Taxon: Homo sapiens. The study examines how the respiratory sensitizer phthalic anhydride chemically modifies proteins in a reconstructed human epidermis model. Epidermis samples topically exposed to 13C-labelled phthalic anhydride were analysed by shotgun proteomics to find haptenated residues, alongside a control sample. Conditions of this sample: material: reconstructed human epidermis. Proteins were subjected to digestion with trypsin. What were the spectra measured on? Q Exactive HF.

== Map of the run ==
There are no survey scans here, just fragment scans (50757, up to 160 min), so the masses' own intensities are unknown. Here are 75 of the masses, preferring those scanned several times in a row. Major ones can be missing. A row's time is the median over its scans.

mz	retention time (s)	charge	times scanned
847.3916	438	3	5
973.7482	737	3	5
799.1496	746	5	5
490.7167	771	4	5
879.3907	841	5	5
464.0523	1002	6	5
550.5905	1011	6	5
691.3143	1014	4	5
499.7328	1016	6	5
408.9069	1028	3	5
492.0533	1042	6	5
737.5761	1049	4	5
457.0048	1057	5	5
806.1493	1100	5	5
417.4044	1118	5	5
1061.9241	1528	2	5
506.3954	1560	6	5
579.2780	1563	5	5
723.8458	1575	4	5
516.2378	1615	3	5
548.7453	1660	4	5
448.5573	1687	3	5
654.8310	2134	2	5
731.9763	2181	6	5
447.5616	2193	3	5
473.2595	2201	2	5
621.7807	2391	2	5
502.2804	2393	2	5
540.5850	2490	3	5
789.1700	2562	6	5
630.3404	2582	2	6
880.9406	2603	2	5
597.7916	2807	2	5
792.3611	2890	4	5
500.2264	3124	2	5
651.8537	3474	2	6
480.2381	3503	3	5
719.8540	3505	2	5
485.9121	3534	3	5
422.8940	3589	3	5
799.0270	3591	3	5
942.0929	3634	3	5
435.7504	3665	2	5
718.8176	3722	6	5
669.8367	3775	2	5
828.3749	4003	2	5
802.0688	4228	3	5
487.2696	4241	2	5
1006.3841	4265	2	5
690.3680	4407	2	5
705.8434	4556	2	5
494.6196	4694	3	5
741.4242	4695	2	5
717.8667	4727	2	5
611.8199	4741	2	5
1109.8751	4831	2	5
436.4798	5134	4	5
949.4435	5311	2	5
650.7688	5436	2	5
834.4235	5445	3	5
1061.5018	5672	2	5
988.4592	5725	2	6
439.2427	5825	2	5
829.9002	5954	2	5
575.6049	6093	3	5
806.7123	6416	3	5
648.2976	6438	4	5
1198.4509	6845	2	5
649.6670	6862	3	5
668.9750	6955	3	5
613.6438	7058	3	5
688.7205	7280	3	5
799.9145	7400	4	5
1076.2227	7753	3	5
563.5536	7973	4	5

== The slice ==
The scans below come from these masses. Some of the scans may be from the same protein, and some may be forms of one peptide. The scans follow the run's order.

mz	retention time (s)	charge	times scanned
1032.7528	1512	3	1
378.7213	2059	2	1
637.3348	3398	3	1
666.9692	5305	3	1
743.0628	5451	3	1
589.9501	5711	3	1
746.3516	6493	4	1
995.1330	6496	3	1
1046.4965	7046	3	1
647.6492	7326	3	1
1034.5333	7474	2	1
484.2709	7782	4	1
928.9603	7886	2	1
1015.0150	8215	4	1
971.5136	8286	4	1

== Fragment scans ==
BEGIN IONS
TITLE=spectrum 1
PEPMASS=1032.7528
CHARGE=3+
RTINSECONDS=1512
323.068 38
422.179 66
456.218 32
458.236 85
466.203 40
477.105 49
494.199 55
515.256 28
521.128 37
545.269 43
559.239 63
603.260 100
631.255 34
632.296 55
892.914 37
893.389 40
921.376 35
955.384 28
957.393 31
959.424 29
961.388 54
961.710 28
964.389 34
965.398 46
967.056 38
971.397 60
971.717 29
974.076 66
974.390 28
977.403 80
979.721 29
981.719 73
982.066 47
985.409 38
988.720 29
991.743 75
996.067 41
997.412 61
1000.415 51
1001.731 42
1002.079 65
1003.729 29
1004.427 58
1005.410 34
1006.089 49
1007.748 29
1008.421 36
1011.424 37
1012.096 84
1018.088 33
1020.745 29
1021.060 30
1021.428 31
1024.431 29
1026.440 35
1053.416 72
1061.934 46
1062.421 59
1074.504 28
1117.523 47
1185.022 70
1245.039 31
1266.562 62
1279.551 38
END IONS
Candidates: unknown

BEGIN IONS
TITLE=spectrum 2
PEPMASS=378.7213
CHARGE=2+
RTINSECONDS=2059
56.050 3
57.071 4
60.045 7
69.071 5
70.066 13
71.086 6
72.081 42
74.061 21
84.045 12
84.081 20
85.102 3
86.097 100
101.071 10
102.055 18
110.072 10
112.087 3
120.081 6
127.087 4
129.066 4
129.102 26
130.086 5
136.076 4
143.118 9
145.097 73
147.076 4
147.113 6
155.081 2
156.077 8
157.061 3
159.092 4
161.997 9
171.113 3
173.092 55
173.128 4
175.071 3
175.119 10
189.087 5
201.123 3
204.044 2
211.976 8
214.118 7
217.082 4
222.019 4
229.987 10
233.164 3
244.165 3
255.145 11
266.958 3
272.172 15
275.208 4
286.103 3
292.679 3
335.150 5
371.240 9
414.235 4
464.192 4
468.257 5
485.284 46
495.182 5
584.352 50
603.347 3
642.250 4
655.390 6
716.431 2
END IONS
Candidates:
#1 TAVNVPR (confidence 99%)
From: PDZ and LIM domain protein 5 (PDLIM5, Q96HC4)
Marked peaks: 175.119 [y1]; 272.172 [y2]; 371.240 [y3]; 485.284 [y4]; 584.352 [y5]; 292.679 [y5++]; 655.390 [y6]; 173.092 [b2]; 255.145 [y2-NH3]; 468.257 [y4-NH3]; 155.081 [b2-H2O]; 74.061 [a1]; 145.097 [a2]; 244.165 [a3]; 143.118 [int(AV-CO)]; 171.113 [int(AV)]; 214.118 [int(VN)]; 70.066 [imm P]; 72.081 [imm V]; 112.087 [imm R-NH3]

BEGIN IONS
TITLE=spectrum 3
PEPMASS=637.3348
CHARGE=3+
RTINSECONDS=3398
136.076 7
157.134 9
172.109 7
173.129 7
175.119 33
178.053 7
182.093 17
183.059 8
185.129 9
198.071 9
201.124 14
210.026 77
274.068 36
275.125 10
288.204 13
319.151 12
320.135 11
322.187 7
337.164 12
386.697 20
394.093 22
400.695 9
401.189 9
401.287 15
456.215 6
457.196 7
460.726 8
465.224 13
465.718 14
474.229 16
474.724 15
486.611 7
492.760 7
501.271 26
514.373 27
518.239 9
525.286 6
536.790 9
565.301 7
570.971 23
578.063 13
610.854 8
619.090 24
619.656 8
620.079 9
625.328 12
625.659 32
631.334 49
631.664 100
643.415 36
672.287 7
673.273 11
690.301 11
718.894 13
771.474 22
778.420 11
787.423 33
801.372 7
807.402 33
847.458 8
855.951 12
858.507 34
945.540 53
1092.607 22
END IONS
Candidates:
#1 QAHHTDKFSSQELILR (confidence 99%)
From: Protein-glutamine gamma-glutamyltransferase E (TGM3, Q08188)
Marked peaks: 175.119 [y1]; 288.204 [y2]; 401.287 [y3]; 514.373 [y4]; 643.415 [y5]; 771.474 [y6]; 858.507 [y7]; 945.540 [y8]; 1092.607 [y9]; 610.854 [y10++]; 718.894 [y12++]; 787.423 [y13++]; 525.286 [y13+++]; 855.951 [y14++]; 570.971 [y14+++]; 337.164 [b3]; 690.301 [b6]; 778.420 [y13-H2O++]; 182.093 [b2-H2O]; 319.151 [b3-H2O]; 320.135 [b3-NH3]; 456.215 [b4-H2O]; 457.196 [b4-NH3]; 672.287 [b6-H2O]; 673.273 [b6-NH3]; 801.372 [b7-NH3]; 400.695 [b7-H2O++]; 401.189 [b7-NH3++]; 474.724 [b8-NH3++]; 518.239 [b9-NH3++]; 172.109 [a2]; 631.334 [p-H2O+++]; 631.664 [p-NH3+++]; 275.125 [int(HH)]

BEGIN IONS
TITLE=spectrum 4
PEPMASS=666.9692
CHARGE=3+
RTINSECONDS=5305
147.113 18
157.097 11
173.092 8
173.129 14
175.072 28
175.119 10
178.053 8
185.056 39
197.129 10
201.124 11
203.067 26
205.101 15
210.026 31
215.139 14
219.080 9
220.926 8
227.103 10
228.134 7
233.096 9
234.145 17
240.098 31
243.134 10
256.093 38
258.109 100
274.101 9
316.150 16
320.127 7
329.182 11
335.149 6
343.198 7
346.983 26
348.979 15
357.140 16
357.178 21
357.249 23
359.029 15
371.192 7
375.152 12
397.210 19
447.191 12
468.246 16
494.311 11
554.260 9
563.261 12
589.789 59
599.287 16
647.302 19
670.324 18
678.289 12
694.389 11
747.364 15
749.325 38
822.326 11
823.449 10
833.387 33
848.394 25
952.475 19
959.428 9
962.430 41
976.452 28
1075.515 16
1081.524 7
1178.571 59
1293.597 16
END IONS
Candidates:
#1 DSATMSLDPEEEAEHPIK (confidence 99%)
From: Protein-glutamine gamma-glutamyltransferase E (TGM3, Q08188)
Marked peaks: 147.113 [y1]; 357.249 [y3]; 494.311 [y4]; 694.389 [y6]; 952.475 [y8]; 1081.524 [y9]; 1178.571 [y10]; 589.789 [y10++]; 1293.597 [y11]; 647.302 [y11++]; 747.364 [y13++]; 203.067 [b2]; 274.101 [b3]; 375.152 [b4]; 185.056 [b2-H2O]; 256.093 [b3-H2O]; 357.140 [b4-H2O]; 175.072 [a2]; 316.150 [int(SLD)]; 320.127 [int(TMS)]; 447.191 [int(MSLD)]

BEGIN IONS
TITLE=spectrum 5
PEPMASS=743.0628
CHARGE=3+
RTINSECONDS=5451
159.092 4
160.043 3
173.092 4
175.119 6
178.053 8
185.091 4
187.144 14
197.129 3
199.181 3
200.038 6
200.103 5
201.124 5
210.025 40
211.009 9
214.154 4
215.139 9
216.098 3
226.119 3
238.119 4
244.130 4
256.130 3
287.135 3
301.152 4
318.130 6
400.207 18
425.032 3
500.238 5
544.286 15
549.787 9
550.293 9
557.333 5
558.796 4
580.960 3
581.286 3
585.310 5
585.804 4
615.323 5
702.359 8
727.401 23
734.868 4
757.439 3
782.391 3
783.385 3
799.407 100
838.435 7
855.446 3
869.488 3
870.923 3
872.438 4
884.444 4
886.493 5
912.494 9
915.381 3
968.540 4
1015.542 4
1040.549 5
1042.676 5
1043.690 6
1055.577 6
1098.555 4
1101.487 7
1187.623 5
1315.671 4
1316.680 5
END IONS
Candidates:
#1 TLDKVSLEETAQLPSAPQGSR (confidence 90%)
From: Partner of Y14 and mago (PYM1, Q9BRP8)
Marked peaks: 175.119 [y1]; 544.286 [y5]; 615.323 [y6]; 702.359 [y7]; 799.407 [y8]; 400.207 [y8++]; 912.494 [y9]; 1040.549 [y10]; 215.139 [b2]; 557.333 [b5]; 757.439 [b7]; 886.493 [b8]; 1015.542 [b9]; 558.796 [b10++]; 1187.623 [b11]; 1315.671 [b12]; 782.391 [y8-NH3]; 197.129 [b2-H2O]; 1098.555 [b10-H2O]; 549.787 [b10-H2O++]; 585.310 [b11-H2O++]; 585.804 [b11-NH3++]; 187.144 [a2]; 173.092 [int(TA)]; 185.091 [int(PS)]; 200.103 [int(AQ)]; 201.124 [int(SL)]; 226.119 [int(PQ)]; 238.119 [int(PSA-H2O)]; 244.130 [int(DK)]; 256.130 [int(PSA)]; 301.152 [int(TAQ)]; 550.293 [b10-H2O++ isotope]; 1316.680 [b12 isotope]
Apparently also in the isolation window: TTDLSIQPPSADLK (2+, m/z 743.39): 318.130 [b3]; 727.401 [y7]; 968.540 [y9]; 1055.577 [y10]

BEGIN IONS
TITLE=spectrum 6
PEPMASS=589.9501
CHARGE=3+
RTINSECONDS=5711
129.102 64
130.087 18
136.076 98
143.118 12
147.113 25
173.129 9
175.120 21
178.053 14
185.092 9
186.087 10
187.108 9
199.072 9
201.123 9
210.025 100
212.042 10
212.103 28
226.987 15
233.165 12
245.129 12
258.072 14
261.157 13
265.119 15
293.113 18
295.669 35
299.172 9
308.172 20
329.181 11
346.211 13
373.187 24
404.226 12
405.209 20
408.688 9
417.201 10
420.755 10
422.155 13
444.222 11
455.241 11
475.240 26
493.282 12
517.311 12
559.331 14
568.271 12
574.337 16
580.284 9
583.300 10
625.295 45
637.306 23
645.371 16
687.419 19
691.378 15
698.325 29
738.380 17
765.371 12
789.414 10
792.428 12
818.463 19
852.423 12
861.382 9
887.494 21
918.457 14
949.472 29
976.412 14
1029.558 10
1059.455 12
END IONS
Candidates:
#1 GIHFQDYDTTPFQAK (confidence 99%)
From: 15-hydroxyprostaglandin dehydrogenase [NAD(+)] (HPGD, P15428)
Marked peaks: 147.113 [y1]; 346.211 [y3]; 493.282 [y4]; 295.669 [y5++]; 691.378 [y6]; 792.428 [y7]; 308.172 [b3]; 455.241 [b4]; 583.300 [b5]; 698.325 [b6]; 861.382 [b7]; 976.412 [b8]; 129.102 [y1-H2O]; 130.087 [y1-NH3]; 201.123 [y2-NH3]; 329.181 [y3-NH3]; 1059.455 [b9-H2O]; 143.118 [a2]; 373.187 [int(PFQ)]; 444.222 [int(PFQA)]; 136.076 [imm Y]

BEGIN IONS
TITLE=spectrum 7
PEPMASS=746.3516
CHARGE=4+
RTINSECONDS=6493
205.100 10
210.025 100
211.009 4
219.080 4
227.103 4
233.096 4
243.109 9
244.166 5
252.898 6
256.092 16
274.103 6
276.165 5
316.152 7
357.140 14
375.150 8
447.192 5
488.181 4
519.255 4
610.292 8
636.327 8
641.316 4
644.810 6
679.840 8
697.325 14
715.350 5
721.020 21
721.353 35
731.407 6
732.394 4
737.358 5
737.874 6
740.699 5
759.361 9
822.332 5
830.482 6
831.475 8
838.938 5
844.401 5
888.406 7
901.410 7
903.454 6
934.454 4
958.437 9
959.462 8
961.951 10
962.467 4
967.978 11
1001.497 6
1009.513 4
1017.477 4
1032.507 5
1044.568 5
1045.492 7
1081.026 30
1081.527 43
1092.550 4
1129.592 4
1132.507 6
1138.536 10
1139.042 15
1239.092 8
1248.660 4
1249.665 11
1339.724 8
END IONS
Candidates:
#1 DSATMSLDPEEEAEHPIKISYAQYEK selected as M+1 (confidence 90%)
From: Protein-glutamine gamma-glutamyltransferase E (TGM3, Q08188)
Marked peaks: 888.406 [y7]; 1001.497 [y8]; 1129.592 [y9]; 1339.724 [y11]; 838.938 [y14++]; 903.454 [y15++]; 967.978 [y16++]; 1032.507 [y17++]; 1081.026 [y18++]; 721.020 [y18+++]; 1138.536 [y19++]; 759.361 [y19+++]; 274.103 [b3]; 375.150 [b4]; 959.462 [y16-NH3++]; 256.092 [b3-H2O]; 357.140 [b4-H2O]; 488.181 [b5-H2O]; 316.152 [int(SLD)]; 447.192 [int(MSLD)]; 721.353 [y18+++ isotope]; 1081.527 [y18++ isotope]; 1139.042 [y19++ isotope]

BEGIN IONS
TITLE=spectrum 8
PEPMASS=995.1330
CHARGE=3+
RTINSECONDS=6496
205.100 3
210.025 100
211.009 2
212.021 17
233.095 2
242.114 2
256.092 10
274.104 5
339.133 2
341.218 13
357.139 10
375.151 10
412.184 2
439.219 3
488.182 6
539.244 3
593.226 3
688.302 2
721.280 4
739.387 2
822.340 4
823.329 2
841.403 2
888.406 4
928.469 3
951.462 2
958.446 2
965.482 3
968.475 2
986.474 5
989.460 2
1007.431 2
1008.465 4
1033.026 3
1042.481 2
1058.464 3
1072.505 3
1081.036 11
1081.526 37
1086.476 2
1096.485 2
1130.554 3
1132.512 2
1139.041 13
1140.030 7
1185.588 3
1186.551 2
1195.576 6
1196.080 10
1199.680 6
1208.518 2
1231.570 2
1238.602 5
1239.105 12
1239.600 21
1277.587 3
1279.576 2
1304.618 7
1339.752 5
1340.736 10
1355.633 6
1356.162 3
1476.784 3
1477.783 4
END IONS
Candidates:
#1 DSATMSLDPEEEAEHPIKISYAQ(deam)YEK selected as M+1 (confidence 90%)
From: Protein-glutamine gamma-glutamyltransferase E (TGM3, Q08188)
Marked peaks: 439.219 [y3]; 1130.554 [y9]; 1340.736 [y11]; 1477.783 [y12]; 739.387 [y12++]; 968.475 [y16++]; 1081.526 [y18++]; 1139.041 [y19++]; 1195.576 [y20++]; 1239.105 [y21++]; 1304.618 [y22++]; 274.104 [b3]; 375.151 [b4]; 593.226 [b6]; 1072.505 [y18-H2O++]; 1186.551 [y20-H2O++]; 256.092 [b3-H2O]; 357.139 [b4-H2O]; 488.182 [b5-H2O]; 688.302 [b7-H2O]; 1196.080 [y20++ isotope]; 1239.600 [y21++ isotope]

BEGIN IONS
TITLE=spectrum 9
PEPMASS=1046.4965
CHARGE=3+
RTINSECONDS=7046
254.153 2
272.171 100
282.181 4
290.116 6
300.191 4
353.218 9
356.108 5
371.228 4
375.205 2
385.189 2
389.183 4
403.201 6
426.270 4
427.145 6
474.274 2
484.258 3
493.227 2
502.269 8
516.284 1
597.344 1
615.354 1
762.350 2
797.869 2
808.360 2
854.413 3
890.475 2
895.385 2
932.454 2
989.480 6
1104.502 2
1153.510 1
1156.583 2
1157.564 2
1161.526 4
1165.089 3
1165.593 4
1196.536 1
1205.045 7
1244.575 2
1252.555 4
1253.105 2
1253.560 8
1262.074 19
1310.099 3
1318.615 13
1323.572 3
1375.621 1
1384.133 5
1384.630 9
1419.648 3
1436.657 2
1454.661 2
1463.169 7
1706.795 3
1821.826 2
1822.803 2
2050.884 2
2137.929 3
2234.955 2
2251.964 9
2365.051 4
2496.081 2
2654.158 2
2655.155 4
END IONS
Candidates:
#1 VLSAMINSNDDNGVLAGNWSGTYTGGRDPR (confidence 90%)
From: Protein-glutamine gamma-glutamyltransferase E (TGM3, Q08188)
Marked peaks: 272.171 [y2]; 762.350 [y14++]; 797.869 [y15++]; 854.413 [y16++]; 932.454 [y18++]; 989.480 [y19++]; 1104.502 [y21++]; 1161.526 [y22++]; 1205.045 [y23++]; 1262.074 [y24++]; 1318.615 [y25++]; 1384.133 [y26++]; 1419.648 [y27++]; 1463.169 [y28++]; 300.191 [b3]; 371.228 [b4]; 502.269 [b5]; 615.354 [b6]; 1196.536 [y23-NH3++]; 1253.560 [y24-NH3++]; 1310.099 [y25-NH3++]; 1375.621 [y26-NH3++]; 1454.661 [y28-NH3++]; 282.181 [b3-H2O]; 353.218 [b4-H2O]; 484.258 [b5-H2O]; 597.344 [b6-H2O]; 474.274 [a5]; 290.116 [int(SAM)]; 403.201 [int(LSAM)]; 1384.630 [y26++ isotope]

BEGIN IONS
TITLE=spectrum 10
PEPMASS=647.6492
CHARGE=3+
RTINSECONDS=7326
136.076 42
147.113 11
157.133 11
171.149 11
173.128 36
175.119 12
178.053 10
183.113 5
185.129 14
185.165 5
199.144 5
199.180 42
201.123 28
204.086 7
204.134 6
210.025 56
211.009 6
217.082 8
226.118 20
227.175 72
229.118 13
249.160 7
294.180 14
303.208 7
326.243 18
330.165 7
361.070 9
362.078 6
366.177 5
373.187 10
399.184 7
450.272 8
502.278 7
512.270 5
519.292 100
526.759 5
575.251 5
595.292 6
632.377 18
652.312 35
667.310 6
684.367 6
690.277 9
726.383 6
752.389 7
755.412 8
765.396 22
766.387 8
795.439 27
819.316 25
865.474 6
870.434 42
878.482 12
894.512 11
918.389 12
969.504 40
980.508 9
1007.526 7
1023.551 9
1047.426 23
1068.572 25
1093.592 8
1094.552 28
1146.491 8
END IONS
Candidates:
#1 DKMAEDEVEVYIPQFK (confidence 99%)
From: Plasminogen activator inhibitor 2 (SERPINB2, P05120)
Marked peaks: 147.113 [y1]; 294.180 [y2]; 519.292 [y4]; 632.377 [y5]; 795.439 [y6]; 894.512 [y7]; 1023.551 [y8]; 575.251 [b5]; 690.277 [b6]; 819.316 [b7]; 918.389 [b8]; 1047.426 [b9]; 1146.491 [b10]; 226.118 [b2-H2O]; 373.187 [int(PQF)]; 136.076 [imm Y]

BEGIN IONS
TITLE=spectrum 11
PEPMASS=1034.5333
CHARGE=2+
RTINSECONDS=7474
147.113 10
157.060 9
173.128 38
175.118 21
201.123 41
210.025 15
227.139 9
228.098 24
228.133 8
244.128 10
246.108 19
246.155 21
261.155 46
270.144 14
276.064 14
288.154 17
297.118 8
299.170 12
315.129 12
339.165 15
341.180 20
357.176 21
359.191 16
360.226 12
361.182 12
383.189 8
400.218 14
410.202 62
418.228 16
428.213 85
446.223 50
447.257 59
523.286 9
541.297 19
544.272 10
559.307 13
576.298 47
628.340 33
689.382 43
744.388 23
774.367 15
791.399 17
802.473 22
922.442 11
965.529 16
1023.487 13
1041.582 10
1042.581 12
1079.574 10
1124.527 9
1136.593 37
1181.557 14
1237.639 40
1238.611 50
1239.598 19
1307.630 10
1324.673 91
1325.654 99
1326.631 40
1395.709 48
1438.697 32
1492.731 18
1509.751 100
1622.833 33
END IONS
Candidates:
#1 SLSSAINASTGNYLLESVNK (confidence 99%)
From: Plasminogen activator inhibitor 2 (SERPINB2, P05120)
Marked peaks: 147.113 [y1]; 261.155 [y2]; 360.226 [y3]; 447.257 [y4]; 576.298 [y5]; 689.382 [y6]; 802.473 [y7]; 965.529 [y8]; 1079.574 [y9]; 1136.593 [y10]; 1237.639 [y11]; 1324.673 [y12]; 1395.709 [y13]; 1509.751 [y14]; 1622.833 [y15]; 201.123 [b2]; 288.154 [b3]; 446.223 [b5]; 559.307 [b6]; 744.388 [b8]; 244.128 [y2-NH3]; 1492.731 [y14-NH3]; 270.144 [b3-H2O]; 357.176 [b4-H2O]; 428.213 [b5-H2O]; 541.297 [b6-H2O]; 173.128 [a2]; 418.228 [a5]; 228.098 [int(SSA-H2O)]; 228.133 [int(IN)]; 246.108 [int(SSA)]; 299.170 [int(AIN)]; 359.191 [int(LSSA)]

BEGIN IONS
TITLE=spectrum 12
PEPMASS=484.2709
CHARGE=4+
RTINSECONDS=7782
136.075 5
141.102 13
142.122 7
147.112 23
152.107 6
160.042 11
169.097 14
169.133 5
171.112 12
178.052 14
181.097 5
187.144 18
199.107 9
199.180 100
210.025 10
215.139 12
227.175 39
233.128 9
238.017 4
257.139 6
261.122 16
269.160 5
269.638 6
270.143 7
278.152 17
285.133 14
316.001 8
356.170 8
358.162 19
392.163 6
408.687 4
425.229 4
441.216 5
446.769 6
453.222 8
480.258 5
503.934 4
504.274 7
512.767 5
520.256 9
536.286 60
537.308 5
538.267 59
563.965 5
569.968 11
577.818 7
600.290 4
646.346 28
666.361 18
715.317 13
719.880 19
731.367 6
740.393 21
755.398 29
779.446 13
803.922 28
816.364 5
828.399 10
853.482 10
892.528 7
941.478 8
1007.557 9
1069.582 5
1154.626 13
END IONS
Candidates:
#1 LLTPAFHFDILKPYMK (confidence 99%)
From: Ultra-long-chain fatty acid omega-hydroxylase (CYP4F22, Q6NT55)
Marked peaks: 147.112 [y1]; 278.152 [y2]; 441.216 [y3]; 538.267 [y4]; 269.638 [y4++]; 666.361 [y5]; 779.446 [y6]; 892.528 [y7]; 446.769 [y7++]; 1007.557 [y8]; 1154.626 [y9]; 577.818 [y9++]; 646.346 [y10++]; 719.880 [y11++]; 480.258 [y11+++]; 755.398 [y12++]; 503.934 [y12+++]; 803.922 [y13++]; 536.286 [y13+++]; 569.968 [y14+++]; 227.175 [b2]; 520.256 [y4-H2O]; 512.767 [b9-H2O++]; 199.180 [a2]; 141.102 [int(PA-CO)]; 169.097 [int(PA)]; 171.112 [int(TP-CO)]; 181.097 [int(TP-H2O)]; 187.144 [int(LT-CO)]; 199.107 [int(TP)]; 215.139 [int(LT)]; 233.128 [int(PY-CO)]; 257.139 [int(FH-CO)]; 261.122 [int(PY)]; 270.143 [int(TPA)]; 285.133 [int(FH)]; 356.170 [int(AFH)]; 392.163 [int(PYM)]; 453.222 [int(PAFH)]; 600.290 [int(PAFHF)]; 715.317 [int(PAFHFD)]; 136.075 [imm Y]

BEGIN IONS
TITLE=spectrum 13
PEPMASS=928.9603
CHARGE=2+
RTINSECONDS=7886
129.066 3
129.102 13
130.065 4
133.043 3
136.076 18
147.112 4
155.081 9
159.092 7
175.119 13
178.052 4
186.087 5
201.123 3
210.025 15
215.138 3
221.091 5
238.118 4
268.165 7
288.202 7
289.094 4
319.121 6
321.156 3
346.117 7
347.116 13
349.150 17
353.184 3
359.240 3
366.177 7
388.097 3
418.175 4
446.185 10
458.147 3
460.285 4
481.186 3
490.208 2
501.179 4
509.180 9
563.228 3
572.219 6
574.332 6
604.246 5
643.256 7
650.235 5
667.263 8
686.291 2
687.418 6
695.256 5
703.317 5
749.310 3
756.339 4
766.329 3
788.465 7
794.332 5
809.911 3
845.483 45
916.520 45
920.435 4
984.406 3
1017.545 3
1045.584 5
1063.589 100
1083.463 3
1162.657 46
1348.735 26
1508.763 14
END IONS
Candidates:
#1 YGQC(cam)WVFAGTLNTALR (confidence 99%)
From: Protein-glutamine gamma-glutamyltransferase E (TGM3, Q08188)
Marked peaks: 175.119 [y1]; 288.202 [y2]; 359.240 [y3]; 460.285 [y4]; 574.332 [y5]; 687.418 [y6]; 788.465 [y7]; 845.483 [y8]; 916.520 [y9]; 1063.589 [y10]; 1162.657 [y11]; 1348.735 [y12]; 1508.763 [y13]; 221.091 [b2]; 349.150 [b3]; 509.180 [b4]; 695.256 [b5]; 794.332 [b6]; 1045.584 [y10-H2O]; 809.911 [y14-H2O++]; 321.156 [a3]; 481.186 [a4]; 667.263 [a5]; 766.329 [a6]; 129.066 [int(AG)]; 186.087 [int(GQ)]; 215.138 [int(TL)]; 289.094 [int(QC(cam))]; 319.121 [int(C(cam)W-CO)]; 346.117 [int(GQC(cam))]; 347.116 [int(C(cam)W)]; 446.185 [int(C(cam)WV)]; 133.043 [imm C(cam)]; 136.076 [imm Y]; 159.092 [imm W]

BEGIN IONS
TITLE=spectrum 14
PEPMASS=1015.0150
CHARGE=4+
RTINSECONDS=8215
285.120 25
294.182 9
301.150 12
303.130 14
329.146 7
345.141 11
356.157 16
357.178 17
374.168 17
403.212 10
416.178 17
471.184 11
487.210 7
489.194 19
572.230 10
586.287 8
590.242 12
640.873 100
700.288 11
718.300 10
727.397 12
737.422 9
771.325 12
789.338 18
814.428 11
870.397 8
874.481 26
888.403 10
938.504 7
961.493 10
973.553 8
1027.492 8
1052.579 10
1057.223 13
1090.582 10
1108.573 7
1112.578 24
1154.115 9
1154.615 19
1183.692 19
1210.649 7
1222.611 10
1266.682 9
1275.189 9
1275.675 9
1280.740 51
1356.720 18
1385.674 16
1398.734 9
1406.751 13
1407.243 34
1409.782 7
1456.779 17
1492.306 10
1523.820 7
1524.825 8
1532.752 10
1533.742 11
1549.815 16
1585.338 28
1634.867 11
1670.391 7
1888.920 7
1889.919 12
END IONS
Candidates:
#1 SGSAADTQAVADAVTYQ(deam)LGFHSIELNEPPLVHTAASLFK (confidence 55%)
#2 SGSAADTQAVADAVTYQLGFHSIELN(deam)EPPLVHTAASLFK (confidence 35%)
#3 SGSAADTQAVADAVTYQLGFHSIELNEPPLVHTAASLFK selected as M+1 (confidence 10%)
From: Proteasome subunit beta type-6 (PSMB6, P28072)
Marked peaks, taking the likeliest candidate: 294.182 [y2]; 737.422 [y7]; 874.481 [y8]; 973.553 [y9]; 1183.692 [y11]; 1280.740 [y12]; 640.873 [y12++]; 1409.782 [y13]; 1523.820 [y14]; 1154.115 [y21++]; 1210.649 [y22++]; 1275.189 [y23++]; 1356.720 [y24++]; 1407.243 [y25++]; 938.504 [y25+++]; 1456.779 [y26++]; 1492.306 [y27++]; 1549.815 [y28++]; 1585.338 [y29++]; 1057.223 [y29+++]; 1634.867 [y30++]; 1670.391 [y31++]; 303.130 [b4]; 374.168 [b5]; 489.194 [b6]; 590.242 [b7]; 718.300 [b8]; 789.338 [b9]; 888.403 [b10]; 1266.682 [y23-NH3++]; 1398.734 [y25-NH3++]; 285.120 [b4-H2O]; 356.157 [b5-H2O]; 471.184 [b6-H2O]; 572.230 [b7-H2O]; 700.288 [b8-H2O]; 771.325 [b9-H2O]; 870.397 [b10-H2O]; 1533.742 [b30-H2O++]; 301.150 [int(TQA)]; 345.141 [int(DTQ)]; 357.178 [int(ELN)]; 416.178 [int(ADTQ)]; 1154.615 [y21++ isotope]; 1524.825 [y14 isotope]

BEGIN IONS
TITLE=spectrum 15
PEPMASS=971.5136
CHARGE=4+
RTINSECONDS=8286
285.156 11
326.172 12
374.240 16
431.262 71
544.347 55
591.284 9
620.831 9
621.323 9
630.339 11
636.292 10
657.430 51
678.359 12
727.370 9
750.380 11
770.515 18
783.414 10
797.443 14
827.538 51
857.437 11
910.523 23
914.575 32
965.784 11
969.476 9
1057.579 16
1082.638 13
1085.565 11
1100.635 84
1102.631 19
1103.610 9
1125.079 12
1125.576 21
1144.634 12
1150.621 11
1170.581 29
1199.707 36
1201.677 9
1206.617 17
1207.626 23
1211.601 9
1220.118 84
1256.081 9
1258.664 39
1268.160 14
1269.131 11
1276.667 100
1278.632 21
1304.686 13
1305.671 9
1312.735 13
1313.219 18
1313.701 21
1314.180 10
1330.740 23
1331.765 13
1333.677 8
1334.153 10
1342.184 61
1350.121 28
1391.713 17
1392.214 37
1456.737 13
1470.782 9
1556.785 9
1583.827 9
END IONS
Candidates:
#1 KPVNVQMLFSNPLDEPVRDC(cam)VLMVEGSGLLLGNLK selected as M+1 (confidence 99%)
From: Protein-glutamine gamma-glutamyltransferase E (TGM3, Q08188)
Marked peaks: 374.240 [y3]; 431.262 [y4]; 544.347 [y5]; 657.430 [y6]; 770.515 [y7]; 827.538 [y8]; 914.575 [y9]; 1100.635 [y11]; 1199.707 [y12]; 1330.740 [y13]; 1207.626 [y22++]; 797.443 [b7]; 910.523 [b8]; 1057.579 [b9]; 1144.634 [b10]; 1258.664 [b11]; 678.359 [b12++]; 1583.827 [b14]; 727.370 [b19+++]; 1170.581 [b20++]; 1220.118 [b21++]; 1276.667 [b22++]; 1342.184 [b23++]; 1391.713 [b24++]; 1556.785 [b28++]; 1082.638 [y11-H2O]; 1312.735 [y13-H2O]; 1313.701 [y13-NH3]; 620.831 [b11-H2O++]; 621.323 [b11-NH3++]; 783.414 [b14-H2O++]; 1211.601 [b21-NH3++]; 1268.160 [b22-NH3++]; 1333.677 [b23-NH3++]; 285.156 [int(LGN)]; 326.172 [int(PLD)]; 1392.214 [b24++ isotope]

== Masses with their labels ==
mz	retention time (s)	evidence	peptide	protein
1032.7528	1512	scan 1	unlabelled	-
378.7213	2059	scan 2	TAVNVPR	PDLIM5
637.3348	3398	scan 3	QAHHTDKFSSQELILR	TGM3
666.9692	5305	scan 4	DSATMSLDPEEEAEHPIK	TGM3
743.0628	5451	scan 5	TLDKVSLEETAQLPSAPQGSR	PYM1
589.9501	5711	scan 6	GIHFQDYDTTPFQAK	HPGD
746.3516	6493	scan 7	DSATMSLDPEEEAEHPIKISYAQYEK selected as M+1	TGM3
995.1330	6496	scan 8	DSATMSLDPEEEAEHPIKISYAQ(deam)YEK selected as M+1	TGM3
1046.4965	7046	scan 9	VLSAMINSNDDNGVLAGNWSGTYTGGRDPR	TGM3
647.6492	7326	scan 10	DKMAEDEVEVYIPQFK	SERPINB2
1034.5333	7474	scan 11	SLSSAINASTGNYLLESVNK	SERPINB2
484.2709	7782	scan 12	LLTPAFHFDILKPYMK	CYP4F22
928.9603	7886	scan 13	YGQC(cam)WVFAGTLNTALR	TGM3
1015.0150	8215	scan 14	SGSAADTQAVADAVTYQ(deam)LGFHSIELNEPPLVHTAASLFK (modification uncertain)	PSMB6
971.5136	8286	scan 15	KPVNVQMLFSNPLDEPVRDC(cam)VLMVEGSGLLLGNLK selected as M+1	TGM3

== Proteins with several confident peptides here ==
- Scans 3, 4, 7, 8, 9, 13 and 15: 6 peptides of Protein-glutamine gamma-glutamyltransferase E (TGM3, Q08188). These scans cover residues 18-33, 219-248, 270-285, 537-562 and 609-643 of its 693 residues.
- Scans 10 and 11: 2 peptides of Plasminogen activator inhibitor 2 (SERPINB2, P05120). These scans cover residues 109-128 and 298-313 of its 415 residues.